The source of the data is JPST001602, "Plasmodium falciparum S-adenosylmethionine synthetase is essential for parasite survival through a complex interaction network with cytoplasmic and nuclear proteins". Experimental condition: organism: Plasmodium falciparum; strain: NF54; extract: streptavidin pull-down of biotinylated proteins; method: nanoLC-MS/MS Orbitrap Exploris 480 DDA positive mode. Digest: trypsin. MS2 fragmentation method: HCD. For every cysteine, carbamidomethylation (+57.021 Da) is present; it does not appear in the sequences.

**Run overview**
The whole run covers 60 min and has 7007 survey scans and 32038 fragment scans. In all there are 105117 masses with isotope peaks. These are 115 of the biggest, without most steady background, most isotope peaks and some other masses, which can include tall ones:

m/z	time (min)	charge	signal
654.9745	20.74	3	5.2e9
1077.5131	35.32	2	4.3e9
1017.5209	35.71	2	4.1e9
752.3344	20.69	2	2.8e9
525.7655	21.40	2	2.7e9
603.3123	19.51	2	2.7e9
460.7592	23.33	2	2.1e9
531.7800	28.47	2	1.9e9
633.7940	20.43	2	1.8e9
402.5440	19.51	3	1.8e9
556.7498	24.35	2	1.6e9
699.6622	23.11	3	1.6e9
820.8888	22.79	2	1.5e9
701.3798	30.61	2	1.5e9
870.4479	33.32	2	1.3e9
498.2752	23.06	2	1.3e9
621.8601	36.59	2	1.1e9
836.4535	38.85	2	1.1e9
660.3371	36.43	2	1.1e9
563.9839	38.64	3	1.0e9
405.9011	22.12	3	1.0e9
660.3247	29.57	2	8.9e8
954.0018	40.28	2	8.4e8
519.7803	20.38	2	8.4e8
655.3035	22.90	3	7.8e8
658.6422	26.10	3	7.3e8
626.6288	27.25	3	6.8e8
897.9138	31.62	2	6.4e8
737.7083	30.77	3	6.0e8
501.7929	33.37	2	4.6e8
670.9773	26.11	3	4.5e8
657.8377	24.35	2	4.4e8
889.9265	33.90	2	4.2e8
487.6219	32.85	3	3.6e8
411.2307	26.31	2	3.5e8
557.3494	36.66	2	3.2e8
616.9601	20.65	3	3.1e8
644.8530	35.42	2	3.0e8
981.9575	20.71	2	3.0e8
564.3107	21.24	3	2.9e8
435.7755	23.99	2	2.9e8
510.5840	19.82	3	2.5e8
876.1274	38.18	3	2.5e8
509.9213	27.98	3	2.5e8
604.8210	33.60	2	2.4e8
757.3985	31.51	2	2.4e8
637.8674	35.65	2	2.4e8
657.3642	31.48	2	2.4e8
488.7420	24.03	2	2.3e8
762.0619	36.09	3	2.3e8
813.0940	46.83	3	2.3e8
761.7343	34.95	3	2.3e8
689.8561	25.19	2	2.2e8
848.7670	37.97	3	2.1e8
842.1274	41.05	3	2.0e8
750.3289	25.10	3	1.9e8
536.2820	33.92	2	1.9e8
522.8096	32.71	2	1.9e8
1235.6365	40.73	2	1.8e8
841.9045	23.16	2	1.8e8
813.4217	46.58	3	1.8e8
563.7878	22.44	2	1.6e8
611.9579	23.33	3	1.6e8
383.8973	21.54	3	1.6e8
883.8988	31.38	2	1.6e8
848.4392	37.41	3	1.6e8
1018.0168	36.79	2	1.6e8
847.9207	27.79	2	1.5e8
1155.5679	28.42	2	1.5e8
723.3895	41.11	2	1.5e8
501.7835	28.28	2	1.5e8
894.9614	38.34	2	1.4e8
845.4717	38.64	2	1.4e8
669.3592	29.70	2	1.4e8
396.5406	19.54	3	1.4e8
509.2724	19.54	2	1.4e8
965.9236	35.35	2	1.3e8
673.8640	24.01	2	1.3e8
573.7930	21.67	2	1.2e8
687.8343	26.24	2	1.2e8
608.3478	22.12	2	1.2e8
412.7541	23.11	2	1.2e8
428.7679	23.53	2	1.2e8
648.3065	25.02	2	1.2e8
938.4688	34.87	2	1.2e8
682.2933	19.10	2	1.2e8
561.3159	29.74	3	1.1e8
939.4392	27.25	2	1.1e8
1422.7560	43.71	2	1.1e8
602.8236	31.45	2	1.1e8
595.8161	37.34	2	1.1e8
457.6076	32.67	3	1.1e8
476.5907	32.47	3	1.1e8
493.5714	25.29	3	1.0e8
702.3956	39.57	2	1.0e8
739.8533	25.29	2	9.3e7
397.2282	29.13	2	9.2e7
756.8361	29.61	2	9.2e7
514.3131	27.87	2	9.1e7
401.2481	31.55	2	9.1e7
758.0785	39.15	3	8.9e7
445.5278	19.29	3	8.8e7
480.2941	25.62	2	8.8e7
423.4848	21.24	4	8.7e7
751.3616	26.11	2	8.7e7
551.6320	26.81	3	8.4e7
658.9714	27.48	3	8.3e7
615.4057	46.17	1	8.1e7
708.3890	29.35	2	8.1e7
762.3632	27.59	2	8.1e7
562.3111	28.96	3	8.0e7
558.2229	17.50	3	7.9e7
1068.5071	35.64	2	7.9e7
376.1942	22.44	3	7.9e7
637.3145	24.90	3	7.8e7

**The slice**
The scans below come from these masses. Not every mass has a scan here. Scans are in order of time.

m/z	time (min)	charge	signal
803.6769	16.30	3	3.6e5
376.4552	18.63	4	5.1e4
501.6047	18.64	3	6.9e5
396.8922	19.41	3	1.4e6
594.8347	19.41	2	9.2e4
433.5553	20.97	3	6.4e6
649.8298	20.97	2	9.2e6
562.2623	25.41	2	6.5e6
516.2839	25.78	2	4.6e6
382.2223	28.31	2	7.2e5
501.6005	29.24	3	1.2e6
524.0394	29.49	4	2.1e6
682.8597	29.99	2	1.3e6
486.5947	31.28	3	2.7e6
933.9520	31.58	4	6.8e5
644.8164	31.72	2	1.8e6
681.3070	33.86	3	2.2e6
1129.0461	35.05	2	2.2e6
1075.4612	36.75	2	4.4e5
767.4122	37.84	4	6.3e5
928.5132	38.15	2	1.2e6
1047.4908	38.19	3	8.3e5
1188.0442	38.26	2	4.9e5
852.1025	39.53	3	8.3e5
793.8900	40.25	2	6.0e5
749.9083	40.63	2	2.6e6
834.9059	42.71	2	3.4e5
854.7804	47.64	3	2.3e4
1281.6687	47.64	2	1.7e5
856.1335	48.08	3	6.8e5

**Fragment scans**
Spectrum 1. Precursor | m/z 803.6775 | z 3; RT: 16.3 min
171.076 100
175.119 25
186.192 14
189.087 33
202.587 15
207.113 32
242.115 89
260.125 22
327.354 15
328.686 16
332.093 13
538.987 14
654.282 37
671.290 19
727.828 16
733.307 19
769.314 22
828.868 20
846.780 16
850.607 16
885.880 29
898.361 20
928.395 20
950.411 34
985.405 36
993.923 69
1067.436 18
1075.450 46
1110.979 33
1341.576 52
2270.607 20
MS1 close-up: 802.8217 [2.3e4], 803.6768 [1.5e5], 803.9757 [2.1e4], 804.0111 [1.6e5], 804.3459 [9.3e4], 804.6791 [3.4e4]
Peptide: STAYSENSDISNNKEDYNSDR [very strong, 99%]
Ion assignments:
- 171.076: b2-H2O
- 175.119: y1
- 189.087: b2
- 242.115: b3-H2O
- 260.125: b3
- 654.282: y5
- 671.290: y11++
- 727.828: y12++
- 769.314: y6
- 828.868: y14++
- 885.880: y15++
- 898.361: y7
- 950.411: y16++
- 985.405: y17-NH3++
- 993.923: y17++
- 1075.450: y18++
- 1110.979: y19++
- 1341.576: y11

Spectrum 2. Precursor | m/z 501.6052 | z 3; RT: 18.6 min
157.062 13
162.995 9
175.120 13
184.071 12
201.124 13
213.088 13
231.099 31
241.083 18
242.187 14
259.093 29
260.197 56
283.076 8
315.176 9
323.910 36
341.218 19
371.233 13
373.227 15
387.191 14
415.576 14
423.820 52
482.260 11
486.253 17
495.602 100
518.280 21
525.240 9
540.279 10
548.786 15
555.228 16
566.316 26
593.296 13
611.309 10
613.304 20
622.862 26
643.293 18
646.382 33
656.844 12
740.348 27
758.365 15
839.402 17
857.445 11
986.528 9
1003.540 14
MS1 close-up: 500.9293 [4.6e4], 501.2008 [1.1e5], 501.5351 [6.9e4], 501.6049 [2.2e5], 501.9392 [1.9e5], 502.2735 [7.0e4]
Peptide: EEIKEEVKEEIK [very strong, 99%]
Ion assignments:
- 231.099: a2
- 241.083: b2-H2O
- 242.187: y2-H2O
- 259.093: b2
- 260.197: y2
- 315.176: y5-NH3++
- 371.233: y3-H2O
- 373.227: y6++
- 387.191: KEE internal
- 415.576: y10+++
- 482.260: b4-H2O
- 486.253: KEEV internal
- 495.602: precursor-H2O+++
- 518.280: y4
- 548.786: b9-H2O++
- 566.316: y9++
- 611.309: b5-H2O
- 613.304: b10-H2O++
- 622.862: y10++
- 646.382: y5
- 740.348: b6-H2O
- 758.365: b6
- 839.402: b7-H2O
- 857.445: y7-NH3
- 1003.540: y8

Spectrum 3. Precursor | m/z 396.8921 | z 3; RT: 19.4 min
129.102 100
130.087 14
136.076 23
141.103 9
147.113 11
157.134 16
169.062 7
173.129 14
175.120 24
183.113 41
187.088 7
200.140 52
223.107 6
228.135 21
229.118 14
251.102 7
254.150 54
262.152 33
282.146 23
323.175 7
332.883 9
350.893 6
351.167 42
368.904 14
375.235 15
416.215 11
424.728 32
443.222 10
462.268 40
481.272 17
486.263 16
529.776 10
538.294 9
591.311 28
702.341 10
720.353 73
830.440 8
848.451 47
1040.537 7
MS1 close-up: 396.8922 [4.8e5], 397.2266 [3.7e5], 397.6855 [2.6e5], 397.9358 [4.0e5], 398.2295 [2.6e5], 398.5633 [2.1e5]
Peptide: LNIKEESISR [very strong, 99%]
Ion assignments:
- 175.120: y1
- 200.140: a2
- 228.135: b2
- 262.152: y2
- 375.235: y3
- 416.215: y7-NH3++
- 424.728: y7++
- 462.268: y4
- 481.272: y8++
- 529.776: y9-NH3++
- 538.294: y9++
- 591.311: y5
- 702.341: y6-H2O
- 720.353: y6
- 830.440: y7-H2O
- 848.451: y7

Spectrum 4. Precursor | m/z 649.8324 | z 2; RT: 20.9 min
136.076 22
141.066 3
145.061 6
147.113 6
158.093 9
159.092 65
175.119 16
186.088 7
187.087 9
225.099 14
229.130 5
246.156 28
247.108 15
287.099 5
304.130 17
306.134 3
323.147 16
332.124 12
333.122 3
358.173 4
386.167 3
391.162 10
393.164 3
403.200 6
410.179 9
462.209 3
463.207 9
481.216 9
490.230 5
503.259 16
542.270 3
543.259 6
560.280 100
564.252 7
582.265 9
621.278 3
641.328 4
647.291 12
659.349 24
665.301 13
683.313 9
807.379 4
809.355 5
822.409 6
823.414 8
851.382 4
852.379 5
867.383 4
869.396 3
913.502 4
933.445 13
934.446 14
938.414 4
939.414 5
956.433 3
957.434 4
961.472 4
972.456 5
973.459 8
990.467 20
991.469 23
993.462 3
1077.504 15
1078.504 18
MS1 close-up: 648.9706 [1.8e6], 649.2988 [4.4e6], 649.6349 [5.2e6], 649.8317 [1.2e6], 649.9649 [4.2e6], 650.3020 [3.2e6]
Peptide: GDNVHMNVATIK [strong, 90%]
Ion assignments:
- 145.061: a2
- 147.113: y1
- 287.099: b3
- 358.173: a4
- 386.167: b4
- 867.383: b8
- 913.502: y8
- 938.414: b9
- 939.414: b9 M+1

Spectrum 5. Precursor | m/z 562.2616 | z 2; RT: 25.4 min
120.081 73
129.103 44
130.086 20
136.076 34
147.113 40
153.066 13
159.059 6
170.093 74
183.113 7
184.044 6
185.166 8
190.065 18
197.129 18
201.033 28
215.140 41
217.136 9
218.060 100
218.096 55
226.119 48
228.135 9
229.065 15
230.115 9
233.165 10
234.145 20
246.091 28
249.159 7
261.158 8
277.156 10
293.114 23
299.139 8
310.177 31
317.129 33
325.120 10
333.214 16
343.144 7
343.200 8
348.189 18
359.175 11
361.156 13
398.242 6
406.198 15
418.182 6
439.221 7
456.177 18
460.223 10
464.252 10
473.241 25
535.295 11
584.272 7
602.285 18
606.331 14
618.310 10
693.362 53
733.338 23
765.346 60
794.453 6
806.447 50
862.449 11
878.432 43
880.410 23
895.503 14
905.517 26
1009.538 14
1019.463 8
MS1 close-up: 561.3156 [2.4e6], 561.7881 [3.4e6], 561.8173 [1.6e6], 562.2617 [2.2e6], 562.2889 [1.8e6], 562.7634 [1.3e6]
Peptide: NMIYEYYK [very strong, 99%]
Ion assignments:
- 129.103: y1-H2O
- 130.086: y1-NH3
- 136.076: imm(Y)
- 147.113: y1
- 218.096: a2
- 229.065: b2-NH3
- 246.091: b2
- 310.177: y2
- 359.175: b3
- 406.198: IYE internal
- 456.177: YEY internal
- 473.241: y3
- 584.272: y4-H2O
- 602.285: y4
- 765.346: y5
- 878.432: y6
Likely also present: GCVLSAAMVSK/2 at m/z 561.79, with b2 218.060, y2 234.145, b3 317.129, y3 333.214, y4 464.252, y5 535.295, y6 606.331, y7 693.362, y8 806.447, y9 905.517

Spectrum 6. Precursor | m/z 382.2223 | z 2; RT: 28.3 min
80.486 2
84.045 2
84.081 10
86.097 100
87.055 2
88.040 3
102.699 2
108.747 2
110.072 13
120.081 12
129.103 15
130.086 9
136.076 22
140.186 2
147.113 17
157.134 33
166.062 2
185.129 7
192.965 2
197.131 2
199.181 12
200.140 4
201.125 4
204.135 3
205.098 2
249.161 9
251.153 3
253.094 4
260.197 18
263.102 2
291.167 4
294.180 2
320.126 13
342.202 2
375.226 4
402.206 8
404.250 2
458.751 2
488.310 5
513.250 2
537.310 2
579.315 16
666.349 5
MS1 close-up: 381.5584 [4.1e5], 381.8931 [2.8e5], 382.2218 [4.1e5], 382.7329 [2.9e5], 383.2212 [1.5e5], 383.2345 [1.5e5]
Peptide: ALGFDIK [weak, 50%]
Ion assignments:
- 84.081: imm(K-NH3)
- 86.097: imm(L/I)
- 88.040: imm(D)
- 120.081: imm(F)
- 129.103: y1-H2O
- 130.086: y1-NH3
- 147.113: y1
- 157.134: a2
- 185.129: b2
- 205.098: GF internal
- 260.197: y2
- 263.102: FD internal
- 320.126: GFD internal
- 375.226: y3
- 579.315: y5

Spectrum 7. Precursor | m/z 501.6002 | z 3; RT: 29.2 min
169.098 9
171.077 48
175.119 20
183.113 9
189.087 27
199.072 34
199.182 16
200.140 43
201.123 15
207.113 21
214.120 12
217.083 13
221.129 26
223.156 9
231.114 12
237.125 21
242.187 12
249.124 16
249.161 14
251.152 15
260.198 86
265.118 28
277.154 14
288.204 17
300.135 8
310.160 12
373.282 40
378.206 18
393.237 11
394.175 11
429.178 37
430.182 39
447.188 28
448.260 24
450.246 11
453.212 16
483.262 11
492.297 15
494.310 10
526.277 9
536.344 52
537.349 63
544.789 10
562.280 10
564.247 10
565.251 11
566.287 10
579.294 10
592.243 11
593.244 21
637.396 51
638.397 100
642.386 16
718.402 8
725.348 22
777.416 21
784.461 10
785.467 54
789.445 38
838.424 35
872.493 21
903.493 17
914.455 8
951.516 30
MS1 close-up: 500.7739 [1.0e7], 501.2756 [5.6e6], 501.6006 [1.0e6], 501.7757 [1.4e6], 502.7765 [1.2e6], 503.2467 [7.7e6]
Peptide: VSDIHLLYNCIR [strong, 90%]
Ion assignments:
- 169.098: b2-H2O
- 175.119: y1
- 288.204: y2
- 544.789: y8++
- 562.280: y4
- 725.348: y5
- 838.424: y6
- 951.516: y7

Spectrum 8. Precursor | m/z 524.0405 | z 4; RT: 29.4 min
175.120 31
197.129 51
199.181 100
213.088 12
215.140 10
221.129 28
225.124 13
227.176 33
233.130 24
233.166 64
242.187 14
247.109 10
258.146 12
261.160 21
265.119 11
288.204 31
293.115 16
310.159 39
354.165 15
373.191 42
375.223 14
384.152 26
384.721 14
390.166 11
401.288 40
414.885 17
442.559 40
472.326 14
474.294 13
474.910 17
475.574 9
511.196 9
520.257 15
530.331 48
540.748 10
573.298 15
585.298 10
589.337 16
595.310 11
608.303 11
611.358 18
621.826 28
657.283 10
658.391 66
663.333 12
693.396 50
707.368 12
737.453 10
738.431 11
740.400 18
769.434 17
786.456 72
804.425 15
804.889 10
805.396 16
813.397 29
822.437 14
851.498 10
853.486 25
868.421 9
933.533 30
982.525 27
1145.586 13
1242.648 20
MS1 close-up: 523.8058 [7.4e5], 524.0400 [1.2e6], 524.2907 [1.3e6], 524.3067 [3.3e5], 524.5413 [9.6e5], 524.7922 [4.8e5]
Peptide: LLIKPDGNPYEIEHVVEK [very strong, 99%]
Ion assignments:
- 199.181: a2
- 227.176: b2
- 258.146: y2-H2O
- 375.223: y3
- 384.152: PDGN internal
- 390.166: PYE internal
- 414.885: y10+++
- 474.294: y4
- 573.298: y9++
- 585.298: y15+++
- 611.358: y5
- 621.826: y10++
- 737.453: b7
- 740.400: y6
- 804.889: y14-NH3++
- 805.396: y14-NH3++ M+1
- 813.397: y14++
- 851.498: b8
- 853.486: y7
- 982.525: y8
- 1145.586: y9
- 1242.648: y10

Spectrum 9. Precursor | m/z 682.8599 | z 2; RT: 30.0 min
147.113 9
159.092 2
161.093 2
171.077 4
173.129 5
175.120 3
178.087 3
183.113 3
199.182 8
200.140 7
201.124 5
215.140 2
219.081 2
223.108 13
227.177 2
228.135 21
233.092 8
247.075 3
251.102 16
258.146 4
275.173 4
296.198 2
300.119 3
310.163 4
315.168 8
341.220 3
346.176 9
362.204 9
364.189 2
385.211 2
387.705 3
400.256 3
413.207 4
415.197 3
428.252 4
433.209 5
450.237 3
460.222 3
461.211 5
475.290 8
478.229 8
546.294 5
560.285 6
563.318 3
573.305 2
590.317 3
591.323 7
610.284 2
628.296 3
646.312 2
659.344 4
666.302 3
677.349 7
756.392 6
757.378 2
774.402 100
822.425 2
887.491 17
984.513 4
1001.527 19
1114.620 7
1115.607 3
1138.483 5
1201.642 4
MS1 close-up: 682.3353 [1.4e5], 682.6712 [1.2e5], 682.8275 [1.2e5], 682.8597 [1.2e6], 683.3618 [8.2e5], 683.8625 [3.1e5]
Peptide: YSLNLPSDLSQK [very strong, 99%]
Ion assignments:
- 147.113: y1
- 173.129: SL-CO internal
- 183.113: SL-H2O internal
- 200.140: LN-CO internal
- 201.124: SL internal
- 223.108: a2
- 228.135: LN internal
- 233.092: b2-H2O
- 251.102: b2
- 258.146: y2-NH3
- 275.173: y2
- 300.119: PSD internal
- 315.168: SLN internal
- 341.220: LNL internal
- 346.176: b3-H2O
- 362.204: y3
- 364.189: b3
- 387.705: y7++
- 413.207: LPSD internal
- 428.252: SLNL internal
- 450.237: a4
- 460.222: b4-H2O
- 461.211: b4-NH3
- 475.290: y4
- 478.229: b4
- 563.318: a5
- 573.305: b5-H2O
- 590.317: y5
- 591.323: b5
- 628.296: PSDLSQ internal
- 659.344: y6-H2O
- 677.349: y6
- 756.392: y7-H2O
- 757.378: b7-H2O
- 774.402: y7
- 887.491: y8
- 984.513: y9-NH3
- 1001.527: y9
- 1114.620: y10
- 1201.642: y11

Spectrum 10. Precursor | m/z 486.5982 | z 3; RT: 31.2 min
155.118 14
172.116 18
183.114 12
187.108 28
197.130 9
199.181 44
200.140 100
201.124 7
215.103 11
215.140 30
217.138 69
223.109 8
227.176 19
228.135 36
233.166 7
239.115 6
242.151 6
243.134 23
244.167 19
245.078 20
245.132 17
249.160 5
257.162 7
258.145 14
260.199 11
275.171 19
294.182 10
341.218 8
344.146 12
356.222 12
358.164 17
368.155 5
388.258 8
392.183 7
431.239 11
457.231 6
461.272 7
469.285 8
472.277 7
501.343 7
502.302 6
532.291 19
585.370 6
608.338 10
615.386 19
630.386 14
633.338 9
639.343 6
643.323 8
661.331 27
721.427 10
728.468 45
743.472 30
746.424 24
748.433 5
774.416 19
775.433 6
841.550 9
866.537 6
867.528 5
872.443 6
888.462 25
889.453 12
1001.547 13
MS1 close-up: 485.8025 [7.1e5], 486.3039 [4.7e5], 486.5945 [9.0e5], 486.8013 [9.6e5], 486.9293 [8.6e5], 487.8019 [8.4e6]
Peptide: IEDVLNIETHFK [strong, 90%]
Ion assignments:
- 215.140: a2
- 243.134: b2
- 294.182: y2
- 341.218: LNI internal
- 344.146: EDV internal
- 358.164: b3
- 368.155: ETH internal
- 431.239: y3
- 457.231: b4
- 532.291: y4
- 643.323: y5-H2O
- 661.331: y5
- 774.416: y6
- 888.462: y7
- 1001.547: y8

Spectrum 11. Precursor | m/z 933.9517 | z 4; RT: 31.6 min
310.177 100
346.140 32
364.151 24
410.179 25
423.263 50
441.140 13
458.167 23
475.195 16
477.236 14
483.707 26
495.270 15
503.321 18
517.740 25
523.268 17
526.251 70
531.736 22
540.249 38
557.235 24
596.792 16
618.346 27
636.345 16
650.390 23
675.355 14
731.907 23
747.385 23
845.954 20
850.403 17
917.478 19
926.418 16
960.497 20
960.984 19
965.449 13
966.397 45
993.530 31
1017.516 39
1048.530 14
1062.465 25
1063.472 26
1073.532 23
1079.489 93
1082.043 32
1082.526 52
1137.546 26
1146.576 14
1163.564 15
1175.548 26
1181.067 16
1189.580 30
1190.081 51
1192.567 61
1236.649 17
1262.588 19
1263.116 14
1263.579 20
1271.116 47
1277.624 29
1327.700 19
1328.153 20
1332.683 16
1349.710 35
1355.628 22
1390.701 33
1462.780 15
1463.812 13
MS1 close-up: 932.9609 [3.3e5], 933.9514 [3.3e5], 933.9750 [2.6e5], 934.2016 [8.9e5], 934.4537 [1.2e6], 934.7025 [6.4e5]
Peptide: NDNNVGTHNIIYSQENNDDLLNNKDDINIIYK [very strong, 99%]
Ion assignments:
- 310.177: y2
- 410.179: GTHN internal
- 423.263: y3
- 441.140: b4-NH3
- 458.167: b4
- 475.195: b9-NH3++
- 483.707: b9++
- 531.736: b10-NH3++
- 540.249: b10++
- 557.235: b5
- 596.792: b11++
- 618.346: y10++
- 650.390: y5
- 675.355: y11++
- 731.907: y12++
- 845.954: y14++
- 850.403: b15++
- 960.497: y16++
- 966.397: b9
- 993.530: y8
- 1017.516: y17++
- 1062.465: b10-NH3
- 1063.472: b10-NH3 M+1
- 1073.532: y18-NH3++
- 1079.489: b10
- 1082.043: y18++
- 1137.546: y19-NH3++
- 1175.548: b11-NH3
- 1181.067: y20-NH3++
- 1189.580: y20++
- 1190.081: y20++ M+1
- 1192.567: b11
- 1262.588: y21-NH3++
- 1271.116: y21++
- 1332.683: y11-NH3
- 1349.710: y11
- 1355.628: b12
- 1462.780: y12

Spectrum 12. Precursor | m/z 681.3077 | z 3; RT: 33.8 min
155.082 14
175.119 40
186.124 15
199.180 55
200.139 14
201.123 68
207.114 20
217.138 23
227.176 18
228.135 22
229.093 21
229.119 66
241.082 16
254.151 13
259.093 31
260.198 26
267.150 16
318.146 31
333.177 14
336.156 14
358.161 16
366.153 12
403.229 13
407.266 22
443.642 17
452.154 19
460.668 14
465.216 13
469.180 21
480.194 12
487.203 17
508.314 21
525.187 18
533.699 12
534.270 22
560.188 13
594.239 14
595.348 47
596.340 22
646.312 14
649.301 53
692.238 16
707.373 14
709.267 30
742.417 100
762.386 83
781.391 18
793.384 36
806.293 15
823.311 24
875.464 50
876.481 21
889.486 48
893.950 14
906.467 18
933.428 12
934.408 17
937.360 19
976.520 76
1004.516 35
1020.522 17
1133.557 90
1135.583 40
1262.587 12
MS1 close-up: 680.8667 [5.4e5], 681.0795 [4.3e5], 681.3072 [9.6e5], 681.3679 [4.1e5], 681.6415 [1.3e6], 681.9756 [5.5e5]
Peptide: NNHNNDNNESFFSTFIK [very strong, 99%]
Ion assignments:
- 229.093: b2
- 260.198: y2
- 318.146: FST-H2O internal
- 336.156: FST internal
- 366.153: b3
- 407.266: y3
- 460.668: b8-NH3++
- 469.180: b8++
- 480.194: b4
- 508.314: y4
- 525.187: b9-NH3++
- 533.699: b9++
- 594.239: b5
- 595.348: y5
- 692.238: b6-NH3
- 709.267: b6
- 742.417: y6
- 823.311: b7
- 889.486: y7
- 937.360: b8
- 976.520: y8

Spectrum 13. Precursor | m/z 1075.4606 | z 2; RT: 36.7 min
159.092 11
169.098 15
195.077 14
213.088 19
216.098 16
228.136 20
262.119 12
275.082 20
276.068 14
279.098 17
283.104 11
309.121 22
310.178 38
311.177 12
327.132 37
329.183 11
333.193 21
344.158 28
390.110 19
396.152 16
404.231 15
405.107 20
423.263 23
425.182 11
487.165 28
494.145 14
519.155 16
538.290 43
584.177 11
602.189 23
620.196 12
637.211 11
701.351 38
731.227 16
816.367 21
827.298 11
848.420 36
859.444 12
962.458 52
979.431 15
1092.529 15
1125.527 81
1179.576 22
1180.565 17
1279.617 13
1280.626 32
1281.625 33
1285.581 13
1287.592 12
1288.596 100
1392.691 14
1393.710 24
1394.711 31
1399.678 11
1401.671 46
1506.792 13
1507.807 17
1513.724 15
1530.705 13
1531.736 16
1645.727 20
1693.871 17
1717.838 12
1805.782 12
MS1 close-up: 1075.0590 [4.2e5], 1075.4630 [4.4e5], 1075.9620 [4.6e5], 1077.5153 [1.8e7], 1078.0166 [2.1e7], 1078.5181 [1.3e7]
Peptide: ETNCDELYYNFYDLYK [very strong, 99%]
Ion assignments:
- 213.088: b2-H2O
- 216.098: TN internal
- 262.119: NF internal
- 275.082: NC internal
- 279.098: YD internal
- 310.178: y2
- 327.132: b3-H2O
- 390.110: NCD internal
- 405.107: CDE internal
- 423.263: y3
- 425.182: YNF internal
- 487.165: b4-H2O
- 538.290: y4
- 602.189: b5-H2O
- 620.196: b5
- 701.351: y5
- 731.227: b6-H2O
- 848.420: y6
- 962.458: y7
- 1125.527: y8
- 1288.596: y9
- 1401.671: y10
- 1530.705: y11
- 1645.727: y12
- 1805.782: y13

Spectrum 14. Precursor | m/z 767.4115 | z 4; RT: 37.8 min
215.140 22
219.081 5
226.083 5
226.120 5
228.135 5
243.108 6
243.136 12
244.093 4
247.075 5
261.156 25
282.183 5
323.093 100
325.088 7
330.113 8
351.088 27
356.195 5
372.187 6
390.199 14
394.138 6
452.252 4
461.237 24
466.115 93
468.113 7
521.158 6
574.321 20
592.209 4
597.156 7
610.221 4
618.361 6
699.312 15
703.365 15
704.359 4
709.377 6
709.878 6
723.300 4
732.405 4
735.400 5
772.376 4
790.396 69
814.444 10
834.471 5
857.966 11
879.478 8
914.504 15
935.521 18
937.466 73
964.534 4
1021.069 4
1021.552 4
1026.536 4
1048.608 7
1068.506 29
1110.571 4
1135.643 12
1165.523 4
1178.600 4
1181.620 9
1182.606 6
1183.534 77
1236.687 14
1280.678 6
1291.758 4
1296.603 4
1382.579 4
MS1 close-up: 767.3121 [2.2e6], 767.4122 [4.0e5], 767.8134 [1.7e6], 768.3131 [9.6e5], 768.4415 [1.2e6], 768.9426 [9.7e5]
Peptide: EIINQLDAENVLSPIHVAAEEGHVEVLK [strong, 90%]
Ion assignments:
- 215.140: a2
- 243.136: b2
- 261.156: y7+++
- 452.252: b4-H2O
- 709.377: y13++
- 709.878: y13++ M+1
- 814.444: y15++
- 857.966: y16++
- 914.504: y17++
- 1021.069: y19++
- 1110.571: y10
- 1178.600: y22++
- 1181.620: y11
- 1280.678: y12

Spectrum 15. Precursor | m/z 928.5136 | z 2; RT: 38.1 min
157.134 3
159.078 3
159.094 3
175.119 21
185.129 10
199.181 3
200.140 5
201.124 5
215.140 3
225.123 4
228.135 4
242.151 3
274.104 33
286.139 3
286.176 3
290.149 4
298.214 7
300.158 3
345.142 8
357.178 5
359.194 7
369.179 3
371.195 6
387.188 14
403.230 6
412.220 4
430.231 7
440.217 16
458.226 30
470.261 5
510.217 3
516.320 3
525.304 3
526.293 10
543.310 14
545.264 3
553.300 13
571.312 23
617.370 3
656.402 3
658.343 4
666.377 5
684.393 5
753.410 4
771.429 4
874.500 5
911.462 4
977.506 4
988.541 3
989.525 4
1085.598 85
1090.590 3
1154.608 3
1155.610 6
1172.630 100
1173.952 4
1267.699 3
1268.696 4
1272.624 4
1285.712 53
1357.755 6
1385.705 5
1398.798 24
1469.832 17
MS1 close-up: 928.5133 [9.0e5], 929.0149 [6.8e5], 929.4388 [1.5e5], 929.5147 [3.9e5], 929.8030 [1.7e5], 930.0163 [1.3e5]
Peptide: TGDIALLSPNGSLTIIDR [very strong, 99%]
Ion assignments:
- 157.134: IA-CO internal
- 159.078: b2
- 175.119: y1
- 185.129: IA internal
- 201.124: LS internal
- 215.140: LT internal
- 274.104: b3
- 286.139: GDI internal
- 290.149: y2
- 298.214: IAL internal
- 300.158: DIA internal
- 357.178: GDIA internal
- 359.194: a4
- 369.179: b4-H2O
- 387.188: b4
- 403.230: y3
- 412.220: LSPN internal
- 430.231: a5
- 440.217: b5-H2O
- 458.226: b5
- 516.320: y4
- 553.300: b6-H2O
- 571.312: b6
- 617.370: y5
- 656.402: a7
- 666.377: b7-H2O
- 684.393: b7
- 753.410: b8-H2O
- 771.429: b8
- 874.500: y8
- 988.541: y9
- 1085.598: y10
- 1154.608: y11-H2O
- 1155.610: y11-NH3
- 1172.630: y11
- 1267.699: y12-H2O
- 1268.696: y12-NH3
- 1285.712: y12
- 1398.798: y13
- 1469.832: y14

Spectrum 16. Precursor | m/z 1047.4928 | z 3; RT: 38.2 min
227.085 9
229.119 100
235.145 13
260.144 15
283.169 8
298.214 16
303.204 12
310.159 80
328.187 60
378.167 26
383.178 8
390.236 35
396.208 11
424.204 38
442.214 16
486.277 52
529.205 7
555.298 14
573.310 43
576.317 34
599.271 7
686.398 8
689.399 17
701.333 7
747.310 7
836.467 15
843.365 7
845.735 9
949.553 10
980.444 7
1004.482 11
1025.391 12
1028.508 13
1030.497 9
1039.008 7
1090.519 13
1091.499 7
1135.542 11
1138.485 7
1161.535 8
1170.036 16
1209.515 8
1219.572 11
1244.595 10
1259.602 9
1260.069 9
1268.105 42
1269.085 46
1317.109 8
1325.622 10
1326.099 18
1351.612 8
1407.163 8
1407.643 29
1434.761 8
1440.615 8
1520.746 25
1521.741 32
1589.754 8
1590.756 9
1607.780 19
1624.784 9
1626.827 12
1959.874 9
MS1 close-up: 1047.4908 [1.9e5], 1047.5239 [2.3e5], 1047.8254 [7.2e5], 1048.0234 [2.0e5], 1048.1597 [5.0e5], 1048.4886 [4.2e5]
Peptide: DIVYDPVCGDANEEEEKNNLFIWSVGK [very strong, 99%]
Ion assignments:
- 229.119: b2
- 303.204: y3
- 328.187: b3
- 378.167: VYD internal
- 390.236: y4
- 576.317: y5
- 689.399: y6
- 836.467: y7
- 949.553: y8
- 1161.535: y20-NH3++
- 1170.036: y20++
- 1219.572: y21++
- 1268.105: y22++
- 1317.109: y23-NH3++
- 1325.622: y23++

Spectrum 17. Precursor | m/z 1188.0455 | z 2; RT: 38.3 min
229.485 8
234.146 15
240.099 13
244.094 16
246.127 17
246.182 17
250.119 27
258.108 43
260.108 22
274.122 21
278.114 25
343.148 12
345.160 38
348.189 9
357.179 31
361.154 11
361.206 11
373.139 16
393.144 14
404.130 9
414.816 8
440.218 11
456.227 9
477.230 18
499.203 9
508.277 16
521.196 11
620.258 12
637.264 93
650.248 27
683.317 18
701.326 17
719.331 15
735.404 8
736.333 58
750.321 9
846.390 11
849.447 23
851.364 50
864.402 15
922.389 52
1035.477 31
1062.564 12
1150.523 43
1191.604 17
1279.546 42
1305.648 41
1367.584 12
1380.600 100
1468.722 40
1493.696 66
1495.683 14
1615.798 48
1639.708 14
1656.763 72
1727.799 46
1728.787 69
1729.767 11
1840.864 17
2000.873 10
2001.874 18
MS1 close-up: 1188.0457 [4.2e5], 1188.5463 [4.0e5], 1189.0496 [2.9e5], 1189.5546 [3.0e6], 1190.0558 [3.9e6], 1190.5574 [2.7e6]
Peptide: SSTVCLAYLTEDIADVCNESK [very strong, 99%]
Ion assignments:
- 234.146: y2
- 244.094: NE internal
- 246.127: CL-CO internal
- 258.108: b3-H2O
- 260.108: VC internal
- 274.122: CL internal
- 343.148: TVC-H2O internal
- 345.160: CLA internal
- 357.179: b4-H2O
- 361.154: TVC internal
- 477.230: y4
- 637.264: y5
- 701.326: b7-H2O
- 719.331: b7
- 736.333: y6
- 851.364: y7
- 864.402: y15++
- 922.389: y8
- 1035.477: y9
- 1150.523: y10
- 1279.546: y11
- 1380.600: y12
- 1493.696: y13
- 1639.708: y14-NH3
- 1656.763: y14
- 1727.799: y15
- 1840.864: y16
- 2000.873: y17
- 2001.874: y17 M+1

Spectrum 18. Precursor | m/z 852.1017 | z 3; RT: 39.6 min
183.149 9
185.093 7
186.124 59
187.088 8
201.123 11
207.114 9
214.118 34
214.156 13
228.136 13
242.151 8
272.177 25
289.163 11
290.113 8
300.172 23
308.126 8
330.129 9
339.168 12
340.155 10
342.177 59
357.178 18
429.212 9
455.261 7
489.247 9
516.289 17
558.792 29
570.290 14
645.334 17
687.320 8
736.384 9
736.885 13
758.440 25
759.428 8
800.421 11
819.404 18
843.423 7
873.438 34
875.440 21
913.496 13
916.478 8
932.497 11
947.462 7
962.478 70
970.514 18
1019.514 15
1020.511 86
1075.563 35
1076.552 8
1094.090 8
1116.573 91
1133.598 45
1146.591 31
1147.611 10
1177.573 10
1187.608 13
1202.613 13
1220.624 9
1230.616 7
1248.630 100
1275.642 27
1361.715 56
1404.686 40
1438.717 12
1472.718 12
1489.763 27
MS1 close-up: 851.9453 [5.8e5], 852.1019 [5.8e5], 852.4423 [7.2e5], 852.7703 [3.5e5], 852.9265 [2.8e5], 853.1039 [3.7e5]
Peptide: KDNTIDILGYSFAPSICGQDIVK [very strong, 99%]
Ion assignments:
- 290.113: GYS-H2O internal
- 308.126: GYS internal
- 340.155: b3-H2O
- 357.178: QDI internal
- 558.792: y10++
- 687.320: b6
- 800.421: b7
- 819.404: y7
- 913.496: b8
- 932.497: y8
- 970.514: b9
- 1019.514: y9
- 1116.573: y10
- 1133.598: b10
- 1187.608: y11
- 1202.613: b11-H2O
- 1220.624: b11
- 1404.686: y13-NH3
- 1438.717: b13
Likely also present: LWEEAISCLIQADR/2 at m/z 852.42, with b2 300.172, b3 429.212, y7 875.440, y8 962.478, y9 1075.563, y10 1146.591, y11 1275.642

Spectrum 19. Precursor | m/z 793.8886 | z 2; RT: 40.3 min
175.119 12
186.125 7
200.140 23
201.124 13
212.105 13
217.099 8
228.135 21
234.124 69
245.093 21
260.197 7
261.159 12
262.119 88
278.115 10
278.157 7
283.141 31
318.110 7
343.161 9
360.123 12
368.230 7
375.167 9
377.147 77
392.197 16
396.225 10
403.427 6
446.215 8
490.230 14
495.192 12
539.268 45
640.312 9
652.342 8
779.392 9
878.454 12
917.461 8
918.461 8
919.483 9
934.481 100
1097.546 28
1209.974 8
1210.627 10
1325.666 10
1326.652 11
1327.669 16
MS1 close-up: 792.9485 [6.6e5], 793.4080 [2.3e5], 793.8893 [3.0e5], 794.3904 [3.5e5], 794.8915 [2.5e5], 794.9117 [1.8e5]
Peptide: NFDLYPNAIFNMK [very strong, 99%]
Ion assignments:
- 212.105: PN internal
- 234.124: a2
- 245.093: b2-NH3
- 261.159: IF internal
- 262.119: b2
- 278.157: y2
- 283.141: PNA internal
- 360.123: b3-NH3
- 375.167: y3-NH3
- 377.147: b3
- 392.197: y3
- 396.225: PNAI internal
- 490.230: b4
- 539.268: y4
- 652.342: y5
- 917.461: y8-NH3
- 918.461: y8-NH3 M+1
- 934.481: y8
- 1097.546: y9
- 1210.627: y10
- 1325.666: y11

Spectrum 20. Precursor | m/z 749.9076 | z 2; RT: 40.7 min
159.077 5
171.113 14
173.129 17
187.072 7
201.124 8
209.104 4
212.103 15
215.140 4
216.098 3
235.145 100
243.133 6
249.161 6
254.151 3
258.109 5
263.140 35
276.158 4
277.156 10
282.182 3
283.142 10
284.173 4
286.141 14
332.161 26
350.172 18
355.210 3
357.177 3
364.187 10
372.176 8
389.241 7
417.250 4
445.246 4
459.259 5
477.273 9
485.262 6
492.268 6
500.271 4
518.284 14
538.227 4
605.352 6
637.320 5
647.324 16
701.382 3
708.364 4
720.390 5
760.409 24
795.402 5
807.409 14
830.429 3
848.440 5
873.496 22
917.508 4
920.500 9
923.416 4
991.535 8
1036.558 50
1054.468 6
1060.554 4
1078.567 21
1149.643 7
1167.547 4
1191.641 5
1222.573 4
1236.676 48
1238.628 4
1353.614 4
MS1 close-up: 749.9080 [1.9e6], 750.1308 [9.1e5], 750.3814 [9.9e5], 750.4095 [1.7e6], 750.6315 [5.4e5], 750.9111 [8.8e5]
Peptide: YVSIYLLEELEK [very strong, 99%]
Ion assignments:
- 173.129: SI-CO internal
- 201.124: SI internal
- 215.140: LE-CO internal
- 235.145: a2
- 243.133: LE internal
- 249.161: IY-CO internal
- 263.140: b2
- 276.158: y2
- 277.156: IY internal
- 332.161: b3-H2O
- 350.172: b3
- 364.187: SIY internal
- 372.176: LEE internal
- 389.241: y3
- 445.246: b4-H2O
- 477.273: SIYL internal
- 485.262: LLEE internal
- 500.271: y4-H2O
- 518.284: y4
- 647.324: y5
- 760.409: y6
- 873.496: y7
- 1036.558: y8
- 1149.643: y9
- 1236.676: y10
Likely also present: VADALTNAVAHVDDMPNALSALSDLHAHK/4 at m/z 749.88, with b2 171.113, y2 284.173, b3 286.141, y3 355.210, b4 357.177, y4 492.268, y5 605.352, y7 807.409, y8 920.500, y9 991.535, y10 1078.567

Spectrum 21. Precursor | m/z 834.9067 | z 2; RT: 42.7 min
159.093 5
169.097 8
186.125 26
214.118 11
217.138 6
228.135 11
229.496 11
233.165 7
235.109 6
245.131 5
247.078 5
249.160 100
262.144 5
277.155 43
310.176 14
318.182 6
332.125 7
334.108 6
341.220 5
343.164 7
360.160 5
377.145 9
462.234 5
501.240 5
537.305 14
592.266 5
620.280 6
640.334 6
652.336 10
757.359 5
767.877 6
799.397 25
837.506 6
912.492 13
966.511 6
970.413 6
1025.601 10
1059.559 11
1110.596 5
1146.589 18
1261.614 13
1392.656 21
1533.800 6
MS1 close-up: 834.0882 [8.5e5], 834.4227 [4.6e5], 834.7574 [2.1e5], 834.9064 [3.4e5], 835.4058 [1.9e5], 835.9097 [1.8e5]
Peptide: YLMDSFIFDNIYK [very strong, 99%]
Ion assignments:
- 217.138: LM-CO internal
- 228.135: NI internal
- 235.109: SF internal
- 245.131: LM internal
- 249.160: a2
- 277.155: b2
- 310.176: y2
- 334.108: MDS internal
- 343.164: DNI internal
- 360.160: LMD internal
- 377.145: FDN internal
- 537.305: y4
- 652.336: y5
- 799.397: y6
- 912.492: y7
- 1059.559: y8
- 1146.589: y9
- 1261.614: y10
- 1392.656: y11

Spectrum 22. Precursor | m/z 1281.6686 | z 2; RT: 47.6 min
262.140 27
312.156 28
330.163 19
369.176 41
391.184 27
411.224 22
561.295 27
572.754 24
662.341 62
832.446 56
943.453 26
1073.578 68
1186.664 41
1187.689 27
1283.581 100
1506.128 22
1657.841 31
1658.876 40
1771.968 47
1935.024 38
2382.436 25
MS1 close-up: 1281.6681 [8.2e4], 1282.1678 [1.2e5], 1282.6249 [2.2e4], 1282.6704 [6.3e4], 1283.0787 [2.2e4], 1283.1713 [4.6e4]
Peptide: LESVAEYIENDLILQGITGIEDK [strong, 90%]
Ion assignments:
- 262.140: y2
- 312.156: b3-H2O
- 330.163: b3
- 391.184: y3
- 411.224: b4-H2O
- 561.295: y5
- 662.341: y6
- 832.446: y8
- 1073.578: y10
- 1186.664: y11
- 1657.841: y15

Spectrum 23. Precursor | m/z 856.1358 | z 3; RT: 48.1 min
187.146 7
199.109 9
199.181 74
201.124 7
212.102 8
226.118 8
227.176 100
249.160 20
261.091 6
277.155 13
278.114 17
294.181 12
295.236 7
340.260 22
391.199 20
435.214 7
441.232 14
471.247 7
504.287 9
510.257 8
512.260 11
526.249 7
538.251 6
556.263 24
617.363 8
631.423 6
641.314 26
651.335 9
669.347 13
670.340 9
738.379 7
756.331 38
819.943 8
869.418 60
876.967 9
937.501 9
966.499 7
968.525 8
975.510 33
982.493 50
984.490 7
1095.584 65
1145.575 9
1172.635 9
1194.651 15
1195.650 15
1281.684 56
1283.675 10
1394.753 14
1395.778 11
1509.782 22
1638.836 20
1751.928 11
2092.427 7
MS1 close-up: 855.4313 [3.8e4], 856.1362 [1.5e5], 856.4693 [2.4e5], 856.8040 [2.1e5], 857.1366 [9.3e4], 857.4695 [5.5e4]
Peptide: LLLYNPTLEDISVLIIDEAHER [very strong, 99%]
Ion assignments:
- 199.109: PT internal
- 199.181: a2
- 201.124: IS internal
- 212.102: NP internal
- 227.176: b2
- 249.160: LY-CO internal
- 277.155: LY internal
- 278.114: YN internal
- 340.260: b3
- 391.199: LYN internal
- 435.214: y7++
- 441.232: PTLE internal
- 471.247: LEDI internal
- 504.287: LLYN internal
- 512.260: y4
- 556.263: PTLED internal
- 617.363: b5
- 669.347: PTLEDI internal
- 756.331: y6
- 869.418: y7
- 966.499: y17-H2O++
- 975.510: y17++
- 982.493: y8
- 1095.584: y9
- 1172.635: b10
- 1194.651: y10
- 1195.650: y10 M+1
- 1281.684: y11
- 1394.753: y12
- 1509.782: y13
- 1638.836: y14
- 1751.928: y15

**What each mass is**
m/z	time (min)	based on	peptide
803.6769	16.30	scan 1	STAYSENSDISNNKEDYNSDR
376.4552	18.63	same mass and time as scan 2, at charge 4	EEIKEEVKEEIK
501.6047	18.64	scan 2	EEIKEEVKEEIK
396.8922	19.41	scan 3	LNIKEESISR
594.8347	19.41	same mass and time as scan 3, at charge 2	LNIKEESISR
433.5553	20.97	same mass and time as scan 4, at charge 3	GDNVHMNVATIK
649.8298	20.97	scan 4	GDNVHMNVATIK
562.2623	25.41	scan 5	NMIYEYYK
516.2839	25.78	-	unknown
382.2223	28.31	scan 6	ALGFDIK (only a guess)
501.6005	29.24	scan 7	VSDIHLLYNCIR
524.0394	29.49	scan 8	LLIKPDGNPYEIEHVVEK
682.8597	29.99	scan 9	YSLNLPSDLSQK
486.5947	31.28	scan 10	IEDVLNIETHFK
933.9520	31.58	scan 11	NDNNVGTHNIIYSQENNDDLLNNKDDINIIYK
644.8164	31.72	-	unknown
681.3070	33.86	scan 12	NNHNNDNNESFFSTFIK
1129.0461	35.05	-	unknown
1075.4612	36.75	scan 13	ETNCDELYYNFYDLYK
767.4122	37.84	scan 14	EIINQLDAENVLSPIHVAAEEGHVEVLK
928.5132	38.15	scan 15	TGDIALLSPNGSLTIIDR
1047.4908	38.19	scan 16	DIVYDPVCGDANEEEEKNNLFIWSVGK
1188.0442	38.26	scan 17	SSTVCLAYLTEDIADVCNESK
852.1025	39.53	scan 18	KDNTIDILGYSFAPSICGQDIVK
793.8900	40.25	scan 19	NFDLYPNAIFNMK
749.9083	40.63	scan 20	YVSIYLLEELEK
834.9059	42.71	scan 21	YLMDSFIFDNIYK
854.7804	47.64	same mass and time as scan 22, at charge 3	LESVAEYIENDLILQGITGIEDK
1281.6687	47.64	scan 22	LESVAEYIENDLILQGITGIEDK
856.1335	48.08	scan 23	LLLYNPTLEDISVLIIDEAHER